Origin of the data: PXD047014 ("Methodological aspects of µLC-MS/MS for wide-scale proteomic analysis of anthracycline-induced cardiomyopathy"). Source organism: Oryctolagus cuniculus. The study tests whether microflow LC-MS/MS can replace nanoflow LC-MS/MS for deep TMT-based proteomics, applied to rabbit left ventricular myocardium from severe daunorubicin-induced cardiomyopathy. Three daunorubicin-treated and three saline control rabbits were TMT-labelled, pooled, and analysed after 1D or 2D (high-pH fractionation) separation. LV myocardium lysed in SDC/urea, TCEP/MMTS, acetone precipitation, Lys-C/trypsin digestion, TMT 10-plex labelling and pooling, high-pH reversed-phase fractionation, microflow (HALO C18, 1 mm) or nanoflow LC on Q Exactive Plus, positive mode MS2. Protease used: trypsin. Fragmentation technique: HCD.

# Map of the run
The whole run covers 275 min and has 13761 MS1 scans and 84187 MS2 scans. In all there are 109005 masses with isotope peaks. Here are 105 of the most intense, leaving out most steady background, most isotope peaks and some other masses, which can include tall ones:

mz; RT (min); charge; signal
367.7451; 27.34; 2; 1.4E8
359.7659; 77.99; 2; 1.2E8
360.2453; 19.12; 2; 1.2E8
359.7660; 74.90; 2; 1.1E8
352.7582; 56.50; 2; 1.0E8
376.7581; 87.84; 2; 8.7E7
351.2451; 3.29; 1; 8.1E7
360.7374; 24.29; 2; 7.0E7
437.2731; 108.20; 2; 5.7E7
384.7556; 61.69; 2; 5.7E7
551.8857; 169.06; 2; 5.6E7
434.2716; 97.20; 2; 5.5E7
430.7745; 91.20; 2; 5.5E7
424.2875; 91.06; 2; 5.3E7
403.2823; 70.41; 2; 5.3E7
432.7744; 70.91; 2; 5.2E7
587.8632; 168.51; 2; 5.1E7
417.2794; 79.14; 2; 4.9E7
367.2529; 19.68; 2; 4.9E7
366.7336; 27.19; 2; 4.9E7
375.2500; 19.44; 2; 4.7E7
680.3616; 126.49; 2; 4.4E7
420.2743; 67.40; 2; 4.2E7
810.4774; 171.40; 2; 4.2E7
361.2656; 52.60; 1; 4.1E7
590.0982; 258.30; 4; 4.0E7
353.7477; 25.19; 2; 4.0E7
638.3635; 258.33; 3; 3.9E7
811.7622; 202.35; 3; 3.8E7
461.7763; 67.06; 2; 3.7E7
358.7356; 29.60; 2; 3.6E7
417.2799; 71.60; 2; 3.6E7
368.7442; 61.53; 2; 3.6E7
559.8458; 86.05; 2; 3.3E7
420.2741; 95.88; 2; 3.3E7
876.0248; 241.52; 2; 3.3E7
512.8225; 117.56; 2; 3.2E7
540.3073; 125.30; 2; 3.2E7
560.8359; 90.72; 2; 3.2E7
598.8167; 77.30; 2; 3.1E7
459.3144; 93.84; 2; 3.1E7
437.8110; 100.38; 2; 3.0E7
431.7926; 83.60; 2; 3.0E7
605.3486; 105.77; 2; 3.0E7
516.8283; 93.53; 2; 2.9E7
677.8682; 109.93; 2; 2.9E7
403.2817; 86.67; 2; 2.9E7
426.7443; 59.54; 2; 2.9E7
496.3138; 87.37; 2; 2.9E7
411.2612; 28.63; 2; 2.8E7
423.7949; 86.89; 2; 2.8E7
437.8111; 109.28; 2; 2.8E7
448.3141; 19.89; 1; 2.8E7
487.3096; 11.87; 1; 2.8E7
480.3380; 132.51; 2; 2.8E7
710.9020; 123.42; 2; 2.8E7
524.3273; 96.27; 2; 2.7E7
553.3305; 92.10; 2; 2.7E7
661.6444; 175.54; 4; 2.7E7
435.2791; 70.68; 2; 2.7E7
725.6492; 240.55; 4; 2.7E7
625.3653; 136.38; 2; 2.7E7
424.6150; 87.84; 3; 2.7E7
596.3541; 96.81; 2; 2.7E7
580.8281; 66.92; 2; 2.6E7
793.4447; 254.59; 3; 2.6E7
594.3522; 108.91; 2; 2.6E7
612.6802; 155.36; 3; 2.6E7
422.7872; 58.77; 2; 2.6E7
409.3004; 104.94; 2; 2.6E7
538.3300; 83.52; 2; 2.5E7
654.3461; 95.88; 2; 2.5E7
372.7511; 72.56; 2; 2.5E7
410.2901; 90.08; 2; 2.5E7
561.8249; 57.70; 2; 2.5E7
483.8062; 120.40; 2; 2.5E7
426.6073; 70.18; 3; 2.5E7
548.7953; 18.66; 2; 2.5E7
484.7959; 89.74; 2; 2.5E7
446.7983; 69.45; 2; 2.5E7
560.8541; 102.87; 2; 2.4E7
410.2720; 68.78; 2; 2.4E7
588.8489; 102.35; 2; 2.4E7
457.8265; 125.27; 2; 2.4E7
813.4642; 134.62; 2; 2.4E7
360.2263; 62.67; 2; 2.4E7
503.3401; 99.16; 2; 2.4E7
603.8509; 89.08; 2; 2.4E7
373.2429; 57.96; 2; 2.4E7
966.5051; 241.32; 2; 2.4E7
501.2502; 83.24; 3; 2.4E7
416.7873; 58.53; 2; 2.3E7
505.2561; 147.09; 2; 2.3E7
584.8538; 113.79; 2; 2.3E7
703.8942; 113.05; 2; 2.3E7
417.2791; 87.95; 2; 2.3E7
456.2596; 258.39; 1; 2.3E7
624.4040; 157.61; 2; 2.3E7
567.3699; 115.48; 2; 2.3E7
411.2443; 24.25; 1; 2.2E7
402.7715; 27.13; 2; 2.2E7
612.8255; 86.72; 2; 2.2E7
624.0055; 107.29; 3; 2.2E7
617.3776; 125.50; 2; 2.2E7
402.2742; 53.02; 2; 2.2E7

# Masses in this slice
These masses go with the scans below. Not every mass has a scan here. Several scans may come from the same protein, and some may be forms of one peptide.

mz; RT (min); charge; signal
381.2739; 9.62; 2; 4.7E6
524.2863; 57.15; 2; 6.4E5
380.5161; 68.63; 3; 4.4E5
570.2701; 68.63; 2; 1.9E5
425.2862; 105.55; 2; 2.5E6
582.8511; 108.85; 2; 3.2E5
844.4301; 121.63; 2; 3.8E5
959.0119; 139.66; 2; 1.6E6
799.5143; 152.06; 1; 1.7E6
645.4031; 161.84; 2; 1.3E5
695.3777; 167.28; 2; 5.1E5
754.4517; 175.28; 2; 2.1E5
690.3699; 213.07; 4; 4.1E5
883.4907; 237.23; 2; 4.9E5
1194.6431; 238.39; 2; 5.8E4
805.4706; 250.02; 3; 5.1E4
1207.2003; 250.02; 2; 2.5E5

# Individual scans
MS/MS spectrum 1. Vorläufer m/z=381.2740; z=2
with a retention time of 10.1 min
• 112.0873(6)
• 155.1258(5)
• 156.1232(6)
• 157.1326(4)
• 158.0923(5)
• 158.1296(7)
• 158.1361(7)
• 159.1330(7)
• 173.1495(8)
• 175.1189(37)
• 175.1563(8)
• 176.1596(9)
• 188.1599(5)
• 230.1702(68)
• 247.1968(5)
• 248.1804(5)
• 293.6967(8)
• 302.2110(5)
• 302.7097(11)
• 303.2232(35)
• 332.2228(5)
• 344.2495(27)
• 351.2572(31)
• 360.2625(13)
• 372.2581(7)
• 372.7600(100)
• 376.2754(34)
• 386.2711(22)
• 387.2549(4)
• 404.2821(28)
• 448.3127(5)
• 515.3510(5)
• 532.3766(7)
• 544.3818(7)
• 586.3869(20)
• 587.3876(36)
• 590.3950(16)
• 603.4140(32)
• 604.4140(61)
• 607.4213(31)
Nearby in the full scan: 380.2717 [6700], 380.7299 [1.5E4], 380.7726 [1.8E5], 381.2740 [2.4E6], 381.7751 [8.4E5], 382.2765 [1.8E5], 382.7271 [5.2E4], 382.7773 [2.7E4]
Plausible peptides: no confident match

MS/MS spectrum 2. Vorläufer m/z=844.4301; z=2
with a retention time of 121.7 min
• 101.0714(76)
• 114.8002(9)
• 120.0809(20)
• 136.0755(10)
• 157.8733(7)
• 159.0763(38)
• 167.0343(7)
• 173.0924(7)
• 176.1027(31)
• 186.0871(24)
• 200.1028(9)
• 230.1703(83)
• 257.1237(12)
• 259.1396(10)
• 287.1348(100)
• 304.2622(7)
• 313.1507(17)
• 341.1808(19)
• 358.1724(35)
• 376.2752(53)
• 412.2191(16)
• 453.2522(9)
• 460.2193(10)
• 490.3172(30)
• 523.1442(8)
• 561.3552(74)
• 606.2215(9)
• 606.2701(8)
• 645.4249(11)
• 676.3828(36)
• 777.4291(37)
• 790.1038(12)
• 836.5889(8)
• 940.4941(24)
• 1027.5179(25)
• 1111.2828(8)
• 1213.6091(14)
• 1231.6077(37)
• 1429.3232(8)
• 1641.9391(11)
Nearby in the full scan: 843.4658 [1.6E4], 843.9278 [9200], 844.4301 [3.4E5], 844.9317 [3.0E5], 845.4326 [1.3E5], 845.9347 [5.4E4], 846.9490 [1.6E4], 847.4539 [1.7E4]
Plausible peptides:
1. TGQAVGFSYTDANK(tmt) (confident, 99%)
Source protein: Cytochrome c (CYCS, P00008)
Fragment assignments: Imm-Q at 101.0714; Imm-F at 120.0809; Imm-Y at 136.0755; b2 at 159.0763; int GQ at 186.0871; int QA at 200.1028; whole tag at 230.1703; int GQA at 257.1237; a3 at 259.1396; b3 at 287.1348; b4 at 358.1724; y1 at 376.2752; y2 at 490.3172; y3 at 561.3552; y4 at 676.3828; y5 at 777.4291; y6 at 940.4941; y7 at 1027.5179; y9-H2O at 1213.6091; y9 at 1231.6077

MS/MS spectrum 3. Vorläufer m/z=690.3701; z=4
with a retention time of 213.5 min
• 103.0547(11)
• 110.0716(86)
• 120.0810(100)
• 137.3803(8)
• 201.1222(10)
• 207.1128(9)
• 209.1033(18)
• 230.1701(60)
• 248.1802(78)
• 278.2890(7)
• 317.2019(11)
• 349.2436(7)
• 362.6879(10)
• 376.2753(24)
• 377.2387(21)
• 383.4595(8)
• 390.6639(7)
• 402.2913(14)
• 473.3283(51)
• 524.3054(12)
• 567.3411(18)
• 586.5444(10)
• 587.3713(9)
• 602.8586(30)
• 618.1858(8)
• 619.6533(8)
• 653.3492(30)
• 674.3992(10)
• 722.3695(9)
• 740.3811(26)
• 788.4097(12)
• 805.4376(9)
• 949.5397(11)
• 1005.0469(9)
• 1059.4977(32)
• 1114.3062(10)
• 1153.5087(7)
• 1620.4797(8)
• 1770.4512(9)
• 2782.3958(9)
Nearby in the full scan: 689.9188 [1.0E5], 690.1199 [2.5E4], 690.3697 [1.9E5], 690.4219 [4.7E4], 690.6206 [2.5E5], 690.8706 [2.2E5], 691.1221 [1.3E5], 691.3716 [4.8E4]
Plausible peptides: no confident match

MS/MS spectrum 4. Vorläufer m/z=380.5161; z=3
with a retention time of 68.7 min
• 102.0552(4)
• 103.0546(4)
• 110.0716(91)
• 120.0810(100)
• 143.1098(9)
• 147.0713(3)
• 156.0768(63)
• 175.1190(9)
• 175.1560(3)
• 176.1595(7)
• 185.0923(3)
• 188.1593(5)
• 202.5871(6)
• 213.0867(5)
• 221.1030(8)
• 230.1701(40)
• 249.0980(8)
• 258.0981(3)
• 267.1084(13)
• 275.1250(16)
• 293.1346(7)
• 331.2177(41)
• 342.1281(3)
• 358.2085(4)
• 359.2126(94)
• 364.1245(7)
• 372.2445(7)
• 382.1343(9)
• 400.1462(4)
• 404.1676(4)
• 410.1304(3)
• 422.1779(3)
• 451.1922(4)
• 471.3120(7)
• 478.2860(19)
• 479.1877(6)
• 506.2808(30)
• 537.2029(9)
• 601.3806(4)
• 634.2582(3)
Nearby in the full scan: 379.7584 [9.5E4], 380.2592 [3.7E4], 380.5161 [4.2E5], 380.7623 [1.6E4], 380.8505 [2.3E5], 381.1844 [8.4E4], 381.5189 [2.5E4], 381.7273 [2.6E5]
Plausible peptides:
1. (tmt)-EFPDEHH (confident, 99%)
Source protein: NADH dehydrogenase [ubiquinone] 1 beta subcomplex subunit 6 (NDUFB6, G1SN66)
Fragment assignments: Imm-E at 102.0552; Imm-H at 110.0716; Imm-F at 120.0810; y2^2 at 147.0713; y1 at 156.0768; int PD-CO at 185.0923; y3-H2O^2 at 202.5871; int PD at 213.0867; whole tag at 230.1701; int EH-H2O at 249.0980; int EH at 267.1084; y2-H2O at 275.1250; y2 at 293.1346; a1 at 331.2177; int PDE at 342.1281; b1 at 359.2126; int DEH-H2O at 364.1245; int DEH at 382.1343; y3-H2O at 404.1676; y3 at 422.1779; a2 at 478.2860; int PDEH at 479.1877; b2 at 506.2808; y4 at 537.2029; y5 at 634.2582

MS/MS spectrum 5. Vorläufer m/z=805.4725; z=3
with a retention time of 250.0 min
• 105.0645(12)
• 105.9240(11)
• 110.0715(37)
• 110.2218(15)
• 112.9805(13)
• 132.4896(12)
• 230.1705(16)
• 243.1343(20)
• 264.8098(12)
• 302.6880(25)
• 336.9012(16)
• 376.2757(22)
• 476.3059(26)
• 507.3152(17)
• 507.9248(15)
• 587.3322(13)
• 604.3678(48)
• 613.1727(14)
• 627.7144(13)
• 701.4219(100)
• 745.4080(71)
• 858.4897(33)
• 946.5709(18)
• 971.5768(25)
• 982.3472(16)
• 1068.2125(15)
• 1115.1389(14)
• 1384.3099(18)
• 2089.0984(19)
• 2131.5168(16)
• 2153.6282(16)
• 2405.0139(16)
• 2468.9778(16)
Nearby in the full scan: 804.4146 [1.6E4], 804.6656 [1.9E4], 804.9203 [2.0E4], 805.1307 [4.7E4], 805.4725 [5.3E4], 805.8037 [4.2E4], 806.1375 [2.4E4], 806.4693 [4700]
Plausible peptides:
1. (tmt)-VFPGDIILETGEVIPPMK(tmt) via the M+1 peak (probable, 90%)
Source protein: NADH dehydrogenase [ubiquinone] 1 beta subcomplex subunit 6 (NDUFB6, G1SN66)
Fragment assignments: whole tag at 230.1705; int LE at 243.1343; y3^2 at 302.6880; y1 at 376.2757; b2 at 476.3059; y2 at 507.3152; y3 at 604.3678; y4 at 701.4219; b5 at 745.4080; b6 at 858.4897; b7 at 971.5768

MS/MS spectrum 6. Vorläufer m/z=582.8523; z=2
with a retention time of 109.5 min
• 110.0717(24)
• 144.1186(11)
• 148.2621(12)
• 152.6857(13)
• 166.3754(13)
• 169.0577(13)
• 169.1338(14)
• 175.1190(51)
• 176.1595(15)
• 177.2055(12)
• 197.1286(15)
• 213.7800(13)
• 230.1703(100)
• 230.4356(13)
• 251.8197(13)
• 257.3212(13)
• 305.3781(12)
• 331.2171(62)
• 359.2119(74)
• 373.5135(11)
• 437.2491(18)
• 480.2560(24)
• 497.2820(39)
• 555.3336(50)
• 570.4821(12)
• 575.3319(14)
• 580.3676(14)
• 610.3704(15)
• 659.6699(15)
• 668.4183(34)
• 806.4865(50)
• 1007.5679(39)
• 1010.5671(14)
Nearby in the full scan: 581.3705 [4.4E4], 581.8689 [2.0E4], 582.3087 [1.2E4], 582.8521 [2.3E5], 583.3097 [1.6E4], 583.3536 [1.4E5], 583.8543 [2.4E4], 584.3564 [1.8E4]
Plausible peptides:
1. (tmt)-EPVLPPQR (probable, 95%)
Source protein: NADH dehydrogenase [ubiquinone] 1 beta subcomplex subunit 6 (NDUFB6, G1SN66)
Fragment assignments: int PV-CO at 169.1338; y1 at 175.1190; int PV at 197.1286; whole tag at 230.1703; a1 at 331.2171; b1 at 359.2119; y4-NH3 at 480.2560; y4 at 497.2820; b3 at 555.3336; y5 at 610.3704; b4 at 668.4183; y7 at 806.4865

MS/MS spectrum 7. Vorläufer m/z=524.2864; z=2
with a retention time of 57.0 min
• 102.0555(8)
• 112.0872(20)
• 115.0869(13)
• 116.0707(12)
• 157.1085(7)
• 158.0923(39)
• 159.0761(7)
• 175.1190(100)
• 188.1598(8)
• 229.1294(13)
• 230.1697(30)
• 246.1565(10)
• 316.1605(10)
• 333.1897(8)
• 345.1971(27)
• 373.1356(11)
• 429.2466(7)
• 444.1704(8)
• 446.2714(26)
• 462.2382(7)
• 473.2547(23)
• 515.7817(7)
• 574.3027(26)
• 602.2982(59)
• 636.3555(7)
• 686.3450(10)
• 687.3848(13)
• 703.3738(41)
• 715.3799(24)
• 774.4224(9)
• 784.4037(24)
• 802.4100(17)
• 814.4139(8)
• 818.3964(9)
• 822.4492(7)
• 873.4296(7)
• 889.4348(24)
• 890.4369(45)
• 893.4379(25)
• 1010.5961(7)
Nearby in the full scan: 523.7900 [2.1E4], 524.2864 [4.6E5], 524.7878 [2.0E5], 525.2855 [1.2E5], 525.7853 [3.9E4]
Plausible peptides:
1. (tmt)-DQELSAR (confident, 99%)
Source protein: NADH dehydrogenase [ubiquinone] 1 beta subcomplex subunit 6 (NDUFB6, G1SN66)
Fragment assignments: Imm-E at 102.0555; Imm-R-NH3 at 112.0872; y1-H2O at 157.1085; y1-NH3 at 158.0923; int SA at 159.0761; y1 at 175.1190; y2-NH3 at 229.1294; whole tag at 230.1697; y2 at 246.1565; y3-NH3 at 316.1605; y3 at 333.1897; b1 at 345.1971; y4-NH3 at 429.2466; y4 at 446.2714; b2 at 473.2547; a3 at 574.3027; b3 at 602.2982; y6-NH3 at 686.3450; a4 at 687.3848; y6 at 703.3738; b4 at 715.3799; a5 at 774.4224; b5-H2O at 784.4037; b5 at 802.4100

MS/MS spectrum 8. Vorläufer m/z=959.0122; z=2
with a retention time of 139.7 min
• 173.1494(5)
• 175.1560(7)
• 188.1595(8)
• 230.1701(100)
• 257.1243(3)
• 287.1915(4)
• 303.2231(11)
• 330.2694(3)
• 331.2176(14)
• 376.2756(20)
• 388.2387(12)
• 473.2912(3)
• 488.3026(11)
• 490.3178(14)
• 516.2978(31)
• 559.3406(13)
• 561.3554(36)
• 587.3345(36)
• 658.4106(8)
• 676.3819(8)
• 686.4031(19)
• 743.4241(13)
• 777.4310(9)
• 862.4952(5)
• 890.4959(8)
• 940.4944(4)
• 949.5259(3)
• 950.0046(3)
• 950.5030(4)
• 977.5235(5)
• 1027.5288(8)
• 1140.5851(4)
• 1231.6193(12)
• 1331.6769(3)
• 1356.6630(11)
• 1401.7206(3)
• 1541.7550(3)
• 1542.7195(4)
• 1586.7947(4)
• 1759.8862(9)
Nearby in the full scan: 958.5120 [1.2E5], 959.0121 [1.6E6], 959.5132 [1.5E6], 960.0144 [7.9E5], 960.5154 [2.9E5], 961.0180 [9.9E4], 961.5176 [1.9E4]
Compared with scan 2, the neutral mass is about 229.16 Da heavier. Recurring here: scan 2's y1, y2, y3, y4, y5, y6, y7 and y9. Moved by the same mass: scan 2's b2 to 388.2387, b3 to 516.2978, b4 to 587.3345.
Plausible peptides:
1. (tmt)-TGQAVGFSYTDANK(tmt) (confident, 99%)
Source protein: Cytochrome c (CYCS, P00008)
Fragment assignments: whole tag at 230.1701; int GQA at 257.1243; a1 at 303.2231; b1 at 331.2176; y1 at 376.2756; b2 at 388.2387; y2-NH3 at 473.2912; a3 at 488.3026; y2 at 490.3178; b3 at 516.2978; a4 at 559.3406; y3 at 561.3554; b4 at 587.3345; a5 at 658.4106; y4 at 676.3819; b5 at 686.4031; b6 at 743.4241; y5 at 777.4310; a7 at 862.4952; b7 at 890.4959; y6 at 940.4944; a8 at 949.5259; prec-H2O^2 at 950.0046; prec-NH3^2 at 950.5030; b8 at 977.5235; y7 at 1027.5288; b9 at 1140.5851; y9 at 1231.6193; b11 at 1356.6630; y11 at 1401.7206; b13 at 1541.7550; y13 at 1586.7947

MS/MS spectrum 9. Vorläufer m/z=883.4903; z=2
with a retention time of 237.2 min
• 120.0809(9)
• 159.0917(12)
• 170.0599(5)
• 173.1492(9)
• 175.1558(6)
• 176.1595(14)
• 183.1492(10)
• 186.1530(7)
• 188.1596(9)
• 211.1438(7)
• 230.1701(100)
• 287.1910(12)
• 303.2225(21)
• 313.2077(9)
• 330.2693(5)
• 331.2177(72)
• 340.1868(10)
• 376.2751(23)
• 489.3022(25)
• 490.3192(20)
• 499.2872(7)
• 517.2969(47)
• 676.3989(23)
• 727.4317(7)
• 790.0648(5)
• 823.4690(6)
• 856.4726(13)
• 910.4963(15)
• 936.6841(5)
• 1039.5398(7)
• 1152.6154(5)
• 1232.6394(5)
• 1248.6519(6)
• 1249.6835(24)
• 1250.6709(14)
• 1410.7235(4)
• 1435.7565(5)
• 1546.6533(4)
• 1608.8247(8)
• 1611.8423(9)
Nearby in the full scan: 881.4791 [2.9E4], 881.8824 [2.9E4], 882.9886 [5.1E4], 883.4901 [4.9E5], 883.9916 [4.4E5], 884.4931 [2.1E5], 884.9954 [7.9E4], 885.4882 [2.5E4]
Plausible peptides:
1. (tmt)-TWPLESFWNK(tmt) (confident, 99%)
Source protein: NADH dehydrogenase [ubiquinone] 1 beta subcomplex subunit 6 (NDUFB6, G1SN66)
Fragment assignments: Imm-F at 120.0809; Imm-W at 159.0917; int PL-CO at 183.1492; int PL at 211.1438; whole tag at 230.1701; a1 at 303.2225; b1 at 331.2177; int PLE at 340.1868; y1 at 376.2751; a2 at 489.3022; y2 at 490.3192; b2-H2O at 499.2872; b2 at 517.2969; y3 at 676.3989; b4 at 727.4317; y4 at 823.4690; b5 at 856.4726; y5 at 910.4963; y6 at 1039.5398; y7 at 1152.6154; y8-NH3 at 1232.6394; y8 at 1249.6835; y9 at 1435.7565

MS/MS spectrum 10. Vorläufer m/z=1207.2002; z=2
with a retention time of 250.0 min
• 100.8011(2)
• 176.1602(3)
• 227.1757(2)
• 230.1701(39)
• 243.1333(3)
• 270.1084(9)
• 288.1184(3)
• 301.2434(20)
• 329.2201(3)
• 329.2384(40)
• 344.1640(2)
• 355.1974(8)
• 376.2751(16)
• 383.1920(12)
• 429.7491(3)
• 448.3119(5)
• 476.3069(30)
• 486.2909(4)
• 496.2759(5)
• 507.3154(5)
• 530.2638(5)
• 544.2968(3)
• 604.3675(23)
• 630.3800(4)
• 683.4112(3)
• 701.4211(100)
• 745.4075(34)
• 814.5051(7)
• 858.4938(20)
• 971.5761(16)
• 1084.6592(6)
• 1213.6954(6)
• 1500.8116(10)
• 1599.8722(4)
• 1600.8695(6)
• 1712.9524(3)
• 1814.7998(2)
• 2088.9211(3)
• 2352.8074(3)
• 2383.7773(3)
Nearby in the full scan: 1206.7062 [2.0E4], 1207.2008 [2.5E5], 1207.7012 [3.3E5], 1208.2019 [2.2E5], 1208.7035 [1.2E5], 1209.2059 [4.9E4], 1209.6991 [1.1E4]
Plausible peptides:
1. (tmt)-VFPGDIILETGEVIPPMK(tmt) (confident, 99%)
Source protein: NADH dehydrogenase [ubiquinone] 1 beta subcomplex subunit 6 (NDUFB6, G1SN66)
Fragment assignments: int II at 227.1757; whole tag at 230.1701; int LE at 243.1333; int PGD at 270.1084; int ETG at 288.1184; a1 at 301.2434; b1 at 329.2384; y1 at 376.2751; int PGDI at 383.1920; a2 at 448.3119; b2 at 476.3069; int PGDII at 496.2759; y2 at 507.3154; y3 at 604.3675; b4 at 630.3800; y4-H2O at 683.4112; y4 at 701.4211; b5 at 745.4075; y5 at 814.5051; b6 at 858.4938; b7 at 971.5761; b8 at 1084.6592; b9 at 1213.6954; b12 at 1500.8116; b13 at 1599.8722; b13 13C at 1600.8695; b14 at 1712.9524

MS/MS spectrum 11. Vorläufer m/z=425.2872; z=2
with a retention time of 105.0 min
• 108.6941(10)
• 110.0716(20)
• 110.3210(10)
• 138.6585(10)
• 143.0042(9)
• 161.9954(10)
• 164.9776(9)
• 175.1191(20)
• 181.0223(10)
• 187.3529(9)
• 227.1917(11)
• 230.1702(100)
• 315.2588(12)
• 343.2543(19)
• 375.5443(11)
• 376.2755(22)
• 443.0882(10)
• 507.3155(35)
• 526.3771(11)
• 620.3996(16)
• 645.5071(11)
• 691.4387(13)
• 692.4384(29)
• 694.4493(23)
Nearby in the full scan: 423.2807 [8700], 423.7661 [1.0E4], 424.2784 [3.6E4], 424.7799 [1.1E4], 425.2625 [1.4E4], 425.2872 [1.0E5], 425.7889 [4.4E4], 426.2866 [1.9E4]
Plausible peptides: unidentified

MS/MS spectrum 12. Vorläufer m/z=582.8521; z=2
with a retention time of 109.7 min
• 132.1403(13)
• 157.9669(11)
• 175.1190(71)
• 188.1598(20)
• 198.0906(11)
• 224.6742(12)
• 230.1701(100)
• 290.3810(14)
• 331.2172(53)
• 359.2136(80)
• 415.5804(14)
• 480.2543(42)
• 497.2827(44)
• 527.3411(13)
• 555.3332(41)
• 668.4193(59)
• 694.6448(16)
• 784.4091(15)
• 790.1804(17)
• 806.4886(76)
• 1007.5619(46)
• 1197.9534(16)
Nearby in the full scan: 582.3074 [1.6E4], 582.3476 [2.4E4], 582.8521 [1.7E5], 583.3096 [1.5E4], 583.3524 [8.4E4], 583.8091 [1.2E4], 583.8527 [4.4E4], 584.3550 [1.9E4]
Same precursor as scan 6 and at about the same time. Recurring here: that scan's b1, b3, b4, y1, y4 and y7.
Plausible peptides:
1. (tmt)-EPVLPPQR (probable, 95%)
Source protein: NADH dehydrogenase [ubiquinone] 1 beta subcomplex subunit 6 (NDUFB6, G1SN66)
Fragment assignments: y1 at 175.1190; whole tag at 230.1701; a1 at 331.2172; b1 at 359.2136; y4-NH3 at 480.2543; y4 at 497.2827; a3 at 527.3411; b3 at 555.3332; b4 at 668.4193; y7 at 806.4886

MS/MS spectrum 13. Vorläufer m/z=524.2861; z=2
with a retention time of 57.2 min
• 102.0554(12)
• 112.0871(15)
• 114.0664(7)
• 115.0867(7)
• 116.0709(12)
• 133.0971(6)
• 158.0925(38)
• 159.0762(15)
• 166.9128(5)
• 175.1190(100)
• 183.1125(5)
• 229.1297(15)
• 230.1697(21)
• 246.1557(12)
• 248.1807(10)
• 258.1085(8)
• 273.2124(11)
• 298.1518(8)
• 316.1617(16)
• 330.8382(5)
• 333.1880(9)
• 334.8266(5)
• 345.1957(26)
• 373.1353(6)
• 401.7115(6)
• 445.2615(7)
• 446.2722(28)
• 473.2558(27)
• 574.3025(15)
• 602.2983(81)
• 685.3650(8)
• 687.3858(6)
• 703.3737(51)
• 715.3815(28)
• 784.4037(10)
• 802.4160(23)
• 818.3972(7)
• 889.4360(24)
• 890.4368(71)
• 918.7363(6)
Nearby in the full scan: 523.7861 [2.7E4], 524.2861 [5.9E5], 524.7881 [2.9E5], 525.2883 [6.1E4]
The same precursor as scan 7 and at about the same time. The peaks in common include scan 7's b3, b4, b5, y1, y2, y3, y4 and y6.
Plausible peptides:
1. (tmt)-DQELSAR (confident, 99%)
Source protein: NADH dehydrogenase [ubiquinone] 1 beta subcomplex subunit 6 (NDUFB6, G1SN66)
Fragment assignments: Imm-E at 102.0554; Imm-R-NH3 at 112.0871; y1-NH3 at 158.0925; int SA at 159.0762; y1 at 175.1190; y2-NH3 at 229.1297; whole tag at 230.1697; y2 at 246.1557; int QE at 258.1085; y3-NH3 at 316.1617; y3 at 333.1880; b1 at 345.1957; a2 at 445.2615; y4 at 446.2722; b2 at 473.2558; a3 at 574.3025; b3 at 602.2983; y6-H2O at 685.3650; a4 at 687.3858; y6 at 703.3737; b4 at 715.3815; b5-H2O at 784.4037; b5 at 802.4160

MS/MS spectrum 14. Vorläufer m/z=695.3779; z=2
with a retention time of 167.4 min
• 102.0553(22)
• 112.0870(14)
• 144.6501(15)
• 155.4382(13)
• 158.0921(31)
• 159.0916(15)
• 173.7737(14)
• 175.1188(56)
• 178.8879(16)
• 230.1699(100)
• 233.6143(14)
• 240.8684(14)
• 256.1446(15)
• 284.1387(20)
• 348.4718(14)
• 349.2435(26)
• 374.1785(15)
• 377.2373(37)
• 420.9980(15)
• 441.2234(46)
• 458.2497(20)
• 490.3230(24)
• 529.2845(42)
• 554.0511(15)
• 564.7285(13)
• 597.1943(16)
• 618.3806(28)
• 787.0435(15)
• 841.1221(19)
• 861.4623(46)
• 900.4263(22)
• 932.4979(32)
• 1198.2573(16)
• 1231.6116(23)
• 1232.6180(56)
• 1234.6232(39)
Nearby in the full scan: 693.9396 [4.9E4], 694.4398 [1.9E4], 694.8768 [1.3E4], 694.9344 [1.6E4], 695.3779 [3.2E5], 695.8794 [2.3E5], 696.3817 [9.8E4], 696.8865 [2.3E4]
Plausible peptides:
1. (tmt)-FLQNEAPWR (confident, 99%)
Source protein: NADH dehydrogenase [ubiquinone] 1 beta subcomplex subunit 6 (NDUFB6, G1SN66)
Fragment assignments: Imm-E at 102.0553; Imm-R-NH3 at 112.0870; y1-NH3 at 158.0921; Imm-W at 159.0916; y1 at 175.1188; whole tag at 230.1699; int PW-CO at 256.1446; int PW at 284.1387; a1 at 349.2435; b1 at 377.2373; y3-NH3 at 441.2234; y3 at 458.2497; b2 at 490.3230; y4 at 529.2845; b3 at 618.3806; b5 at 861.4623; y7 at 900.4263; b6 at 932.4979

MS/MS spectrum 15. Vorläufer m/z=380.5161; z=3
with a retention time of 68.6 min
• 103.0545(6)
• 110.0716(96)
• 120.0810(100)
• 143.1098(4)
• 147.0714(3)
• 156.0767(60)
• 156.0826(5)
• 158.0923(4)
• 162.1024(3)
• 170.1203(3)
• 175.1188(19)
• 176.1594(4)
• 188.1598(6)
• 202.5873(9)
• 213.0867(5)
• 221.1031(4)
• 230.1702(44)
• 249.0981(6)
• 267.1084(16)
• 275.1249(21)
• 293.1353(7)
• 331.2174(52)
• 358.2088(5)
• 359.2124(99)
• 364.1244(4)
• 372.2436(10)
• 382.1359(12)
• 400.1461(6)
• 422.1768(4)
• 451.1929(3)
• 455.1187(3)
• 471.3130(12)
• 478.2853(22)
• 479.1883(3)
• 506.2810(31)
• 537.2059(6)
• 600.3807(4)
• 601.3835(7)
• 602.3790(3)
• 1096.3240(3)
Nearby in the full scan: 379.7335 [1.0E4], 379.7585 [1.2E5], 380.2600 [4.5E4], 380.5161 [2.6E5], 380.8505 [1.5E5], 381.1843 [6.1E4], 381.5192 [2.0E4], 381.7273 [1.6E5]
The same precursor as scan 4 and at about the same time. Recurring here: that scan's b1, b2, y1, y2, y2^2, y3 and y4.
Plausible peptides:
1. (tmt)-EFPDEHH (confident, 99%)
Source protein: NADH dehydrogenase [ubiquinone] 1 beta subcomplex subunit 6 (NDUFB6, G1SN66)
Fragment assignments: Imm-H at 110.0716; Imm-F at 120.0810; y2^2 at 147.0714; y1 at 156.0767; y3-H2O^2 at 202.5873; int PD at 213.0867; whole tag at 230.1702; int EH-H2O at 249.0981; int EH at 267.1084; y2-H2O at 275.1249; y2 at 293.1353; a1 at 331.2174; b1 at 359.2124; int DEH-H2O at 364.1244; int DEH at 382.1359; y3 at 422.1768; a2 at 478.2853; int PDEH at 479.1883; b2 at 506.2810; y4 at 537.2059

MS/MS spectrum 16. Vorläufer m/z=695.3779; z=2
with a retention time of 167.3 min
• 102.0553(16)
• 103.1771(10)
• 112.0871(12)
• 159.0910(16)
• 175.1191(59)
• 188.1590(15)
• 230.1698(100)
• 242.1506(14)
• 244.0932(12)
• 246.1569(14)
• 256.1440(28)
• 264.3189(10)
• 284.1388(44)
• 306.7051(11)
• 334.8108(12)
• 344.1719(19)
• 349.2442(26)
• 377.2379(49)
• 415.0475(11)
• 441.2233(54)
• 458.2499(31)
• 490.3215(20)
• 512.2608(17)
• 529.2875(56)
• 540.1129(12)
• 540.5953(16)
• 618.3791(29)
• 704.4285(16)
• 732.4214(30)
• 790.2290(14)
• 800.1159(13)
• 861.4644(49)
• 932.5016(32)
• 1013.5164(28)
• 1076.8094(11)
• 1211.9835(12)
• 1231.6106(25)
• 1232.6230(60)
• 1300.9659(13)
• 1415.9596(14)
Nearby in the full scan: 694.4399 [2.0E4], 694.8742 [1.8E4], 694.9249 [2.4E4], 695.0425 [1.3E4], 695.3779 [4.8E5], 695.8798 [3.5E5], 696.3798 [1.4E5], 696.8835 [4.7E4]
The same precursor as scan 14 and at about the same time. Recurring here: that scan's b1, b2, b3, b5, b6, y1, y3 and y4.
Plausible peptides:
1. (tmt)-FLQNEAPWR (confident, 99%)
Source protein: NADH dehydrogenase [ubiquinone] 1 beta subcomplex subunit 6 (NDUFB6, G1SN66)
Fragment assignments: Imm-E at 102.0553; Imm-R-NH3 at 112.0871; Imm-W at 159.0910; y1 at 175.1191; whole tag at 230.1698; int LQ at 242.1506; int NE at 244.0932; int PW-CO at 256.1440; int PW at 284.1388; y2-NH3 at 344.1719; a1 at 349.2442; b1 at 377.2379; y3-NH3 at 441.2233; y3 at 458.2499; b2 at 490.3215; y4-NH3 at 512.2608; y4 at 529.2875; b3 at 618.3791; a4 at 704.4285; b4 at 732.4214; b5 at 861.4644; b6 at 932.5016; y8 at 1013.5164

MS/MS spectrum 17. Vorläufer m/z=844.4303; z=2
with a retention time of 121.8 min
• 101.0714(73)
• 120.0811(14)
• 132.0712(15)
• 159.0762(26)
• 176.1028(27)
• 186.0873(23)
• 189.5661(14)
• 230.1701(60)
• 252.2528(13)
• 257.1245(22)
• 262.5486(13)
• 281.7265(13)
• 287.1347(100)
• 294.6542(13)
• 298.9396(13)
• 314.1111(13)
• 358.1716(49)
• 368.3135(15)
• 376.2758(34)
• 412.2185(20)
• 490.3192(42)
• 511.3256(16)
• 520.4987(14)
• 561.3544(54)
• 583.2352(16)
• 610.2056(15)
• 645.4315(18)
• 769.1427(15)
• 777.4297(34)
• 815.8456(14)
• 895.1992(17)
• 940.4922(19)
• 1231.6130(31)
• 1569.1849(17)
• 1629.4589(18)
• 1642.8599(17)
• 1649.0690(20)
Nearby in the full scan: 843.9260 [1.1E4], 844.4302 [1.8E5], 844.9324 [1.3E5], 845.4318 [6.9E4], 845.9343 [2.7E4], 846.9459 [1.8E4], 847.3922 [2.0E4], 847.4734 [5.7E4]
The same precursor as scan 2 and at about the same time. The peaks in common include that scan's b3, b4, y1, y2, y3, y5, y6 and y9.
Plausible peptides:
1. TGQAVGFSYTDANK(tmt) (confident, 99%)
Source protein: Cytochrome c (CYCS, P00008)
Fragment assignments: Imm-Q at 101.0714; Imm-F at 120.0811; b2 at 159.0762; int GQ at 186.0873; whole tag at 230.1701; int GQA at 257.1245; b3 at 287.1347; b4 at 358.1716; y1 at 376.2758; y2 at 490.3192; y3 at 561.3544; y5 at 777.4297; y6 at 940.4922; y9 at 1231.6130

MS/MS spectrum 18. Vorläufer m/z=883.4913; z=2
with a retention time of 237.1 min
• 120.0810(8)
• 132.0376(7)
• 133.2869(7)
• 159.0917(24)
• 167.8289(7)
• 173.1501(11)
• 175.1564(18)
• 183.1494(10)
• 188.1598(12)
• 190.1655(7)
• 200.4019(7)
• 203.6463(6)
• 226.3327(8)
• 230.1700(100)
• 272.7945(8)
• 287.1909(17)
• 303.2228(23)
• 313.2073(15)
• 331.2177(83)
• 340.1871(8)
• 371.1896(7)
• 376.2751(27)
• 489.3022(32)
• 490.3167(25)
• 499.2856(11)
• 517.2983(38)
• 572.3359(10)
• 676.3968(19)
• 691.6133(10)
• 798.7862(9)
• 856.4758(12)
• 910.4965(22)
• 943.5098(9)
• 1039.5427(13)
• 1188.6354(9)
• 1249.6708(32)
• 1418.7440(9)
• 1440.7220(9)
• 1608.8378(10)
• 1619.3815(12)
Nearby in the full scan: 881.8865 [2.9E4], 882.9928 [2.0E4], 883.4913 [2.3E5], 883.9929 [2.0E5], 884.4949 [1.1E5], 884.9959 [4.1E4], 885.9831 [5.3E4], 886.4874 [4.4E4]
The same precursor as scan 9 and at about the same time. The peaks in common include that scan's b2, b5, y1, y2, y3, y5, y6 and y8.
Plausible peptides:
1. (tmt)-TWPLESFWNK(tmt) (confident, 99%)
Source protein: NADH dehydrogenase [ubiquinone] 1 beta subcomplex subunit 6 (NDUFB6, G1SN66)
Fragment assignments: Imm-F at 120.0810; Imm-W at 159.0917; whole tag at 230.1700; a1 at 303.2228; b1 at 331.2177; int PLE at 340.1871; y1 at 376.2751; a2 at 489.3022; y2 at 490.3167; b2-H2O at 499.2856; b2 at 517.2983; y3 at 676.3968; b5 at 856.4758; y5 at 910.4965; b6 at 943.5098; y6 at 1039.5427; y8 at 1249.6708; y9-NH3 at 1418.7440

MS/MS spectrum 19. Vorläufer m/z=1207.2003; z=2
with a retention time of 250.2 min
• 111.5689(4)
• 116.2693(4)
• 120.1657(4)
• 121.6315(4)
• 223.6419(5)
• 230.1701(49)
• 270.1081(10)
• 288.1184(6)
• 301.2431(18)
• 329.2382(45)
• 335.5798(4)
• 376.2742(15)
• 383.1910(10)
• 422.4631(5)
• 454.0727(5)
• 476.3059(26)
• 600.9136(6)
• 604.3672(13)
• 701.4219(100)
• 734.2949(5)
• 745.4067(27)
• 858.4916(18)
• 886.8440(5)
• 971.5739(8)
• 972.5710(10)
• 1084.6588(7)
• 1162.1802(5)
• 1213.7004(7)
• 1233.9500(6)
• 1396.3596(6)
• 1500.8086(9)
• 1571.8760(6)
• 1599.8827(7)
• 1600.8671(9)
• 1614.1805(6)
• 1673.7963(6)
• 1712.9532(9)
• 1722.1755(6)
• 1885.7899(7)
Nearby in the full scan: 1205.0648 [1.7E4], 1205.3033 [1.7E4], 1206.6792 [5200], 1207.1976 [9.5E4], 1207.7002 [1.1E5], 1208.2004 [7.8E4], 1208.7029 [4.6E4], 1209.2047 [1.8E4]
The same precursor as scan 10 and at about the same time. Recurring here: scan 10's b8, b9, b12, b13, b14, y1, y3 and y4.
Plausible peptides:
1. (tmt)-VFPGDIILETGEVIPPMK(tmt) (confident, 99%)
Source protein: NADH dehydrogenase [ubiquinone] 1 beta subcomplex subunit 6 (NDUFB6, G1SN66)
Fragment assignments: whole tag at 230.1701; int PGD at 270.1081; int ETG at 288.1184; a1 at 301.2431; b1 at 329.2382; y1 at 376.2742; int PGDI at 383.1910; b2 at 476.3059; y3 at 604.3672; y4 at 701.4219; b5 at 745.4067; b6 at 858.4916; b7 at 971.5739; b8 at 1084.6588; b9 at 1213.7004; b12 at 1500.8086; a13 at 1571.8760; b13 at 1599.8827; b14 at 1712.9532

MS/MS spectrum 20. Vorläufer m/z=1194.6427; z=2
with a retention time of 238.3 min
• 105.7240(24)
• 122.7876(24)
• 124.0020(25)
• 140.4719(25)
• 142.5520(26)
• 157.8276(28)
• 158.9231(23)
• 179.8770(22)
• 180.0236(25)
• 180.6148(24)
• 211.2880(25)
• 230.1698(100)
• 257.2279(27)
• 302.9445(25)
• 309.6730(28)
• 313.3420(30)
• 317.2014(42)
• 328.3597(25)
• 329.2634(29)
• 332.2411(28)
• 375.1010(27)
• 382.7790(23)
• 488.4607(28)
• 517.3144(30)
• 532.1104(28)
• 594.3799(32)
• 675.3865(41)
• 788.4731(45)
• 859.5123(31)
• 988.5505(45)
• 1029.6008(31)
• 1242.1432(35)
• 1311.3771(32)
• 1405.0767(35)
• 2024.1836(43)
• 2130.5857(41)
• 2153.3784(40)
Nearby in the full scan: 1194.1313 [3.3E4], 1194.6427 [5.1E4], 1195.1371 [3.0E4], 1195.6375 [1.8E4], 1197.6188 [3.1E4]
Plausible peptides:
1. (tmt)-SLSASLAEPDFVMTDFAK(tmt) via the M+1 peak (likely, 80%)
Source protein: Ubiquitin-like modifier-activating enzyme 1 (UBA1, Q29504), if the peptide is right
Fragment assignments: whole tag at 230.1698; b1 at 317.2014; b3 at 517.3144; y3 at 594.3799; b5 at 675.3865; b6 at 788.4731; b7 at 859.5123; b8 at 988.5505

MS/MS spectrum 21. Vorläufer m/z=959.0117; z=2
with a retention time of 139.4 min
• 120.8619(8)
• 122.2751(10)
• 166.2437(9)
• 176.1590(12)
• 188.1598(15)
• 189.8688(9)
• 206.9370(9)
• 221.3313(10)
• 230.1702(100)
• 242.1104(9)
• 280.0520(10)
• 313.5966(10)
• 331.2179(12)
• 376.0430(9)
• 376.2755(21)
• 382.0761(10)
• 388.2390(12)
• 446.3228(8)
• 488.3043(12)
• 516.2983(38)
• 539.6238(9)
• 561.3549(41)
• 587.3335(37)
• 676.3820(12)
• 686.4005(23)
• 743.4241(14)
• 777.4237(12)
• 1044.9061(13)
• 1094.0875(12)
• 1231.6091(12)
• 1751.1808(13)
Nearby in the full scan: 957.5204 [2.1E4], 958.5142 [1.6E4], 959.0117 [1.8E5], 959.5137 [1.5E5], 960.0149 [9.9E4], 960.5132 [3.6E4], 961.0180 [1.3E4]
Same precursor as scan 8 and at about the same time. Shared peaks include scan 8's b4, b5, b6, y1, y3, y4, y5 and y9.
Plausible peptides:
1. (tmt)-TGQAVGFSYTDANK(tmt) (confident, 99%)
Source protein: Cytochrome c (CYCS, P00008)
Fragment assignments: whole tag at 230.1702; b1 at 331.2179; y1 at 376.2755; b2 at 388.2390; a3 at 488.3043; b3 at 516.2983; y3 at 561.3549; b4 at 587.3335; y4 at 676.3820; b5 at 686.4005; b6 at 743.4241; y5 at 777.4237; y9 at 1231.6091

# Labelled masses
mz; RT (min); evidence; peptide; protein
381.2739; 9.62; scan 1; unknown; -
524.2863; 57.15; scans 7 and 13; (tmt)-DQELSAR; NDUFB6
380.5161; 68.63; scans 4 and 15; (tmt)-EFPDEHH; NDUFB6
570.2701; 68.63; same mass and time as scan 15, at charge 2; (tmt)-EFPDEHH; NDUFB6
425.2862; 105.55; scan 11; unknown; -
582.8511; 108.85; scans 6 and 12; (tmt)-EPVLPPQR; NDUFB6
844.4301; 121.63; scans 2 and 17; TGQAVGFSYTDANK(tmt); CYCS
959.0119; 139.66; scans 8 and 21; (tmt)-TGQAVGFSYTDANK(tmt); CYCS
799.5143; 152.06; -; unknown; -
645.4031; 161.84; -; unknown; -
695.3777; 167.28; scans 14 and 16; (tmt)-FLQNEAPWR; NDUFB6
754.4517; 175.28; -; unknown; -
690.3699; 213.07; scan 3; unknown; -
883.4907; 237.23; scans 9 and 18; (tmt)-TWPLESFWNK(tmt); NDUFB6
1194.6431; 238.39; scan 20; (tmt)-SLSASLAEPDFVMTDFAK(tmt) via the M+1 peak (uncertain); UBA1, if the peptide is right
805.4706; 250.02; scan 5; (tmt)-VFPGDIILETGEVIPPMK(tmt) via the M+1 peak; NDUFB6
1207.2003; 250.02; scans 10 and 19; (tmt)-VFPGDIILETGEVIPPMK(tmt); NDUFB6

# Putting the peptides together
- Scans 4, 5, 6, 7, 9, 10, 12, 13, 14, 15, 16, 18 and 19: 6 peptides of NADH dehydrogenase [ubiquinone] 1 beta subcomplex subunit 6 (NDUFB6, G1SN66). These scans cover residues 25-58 and 73-97 of its 97 residues.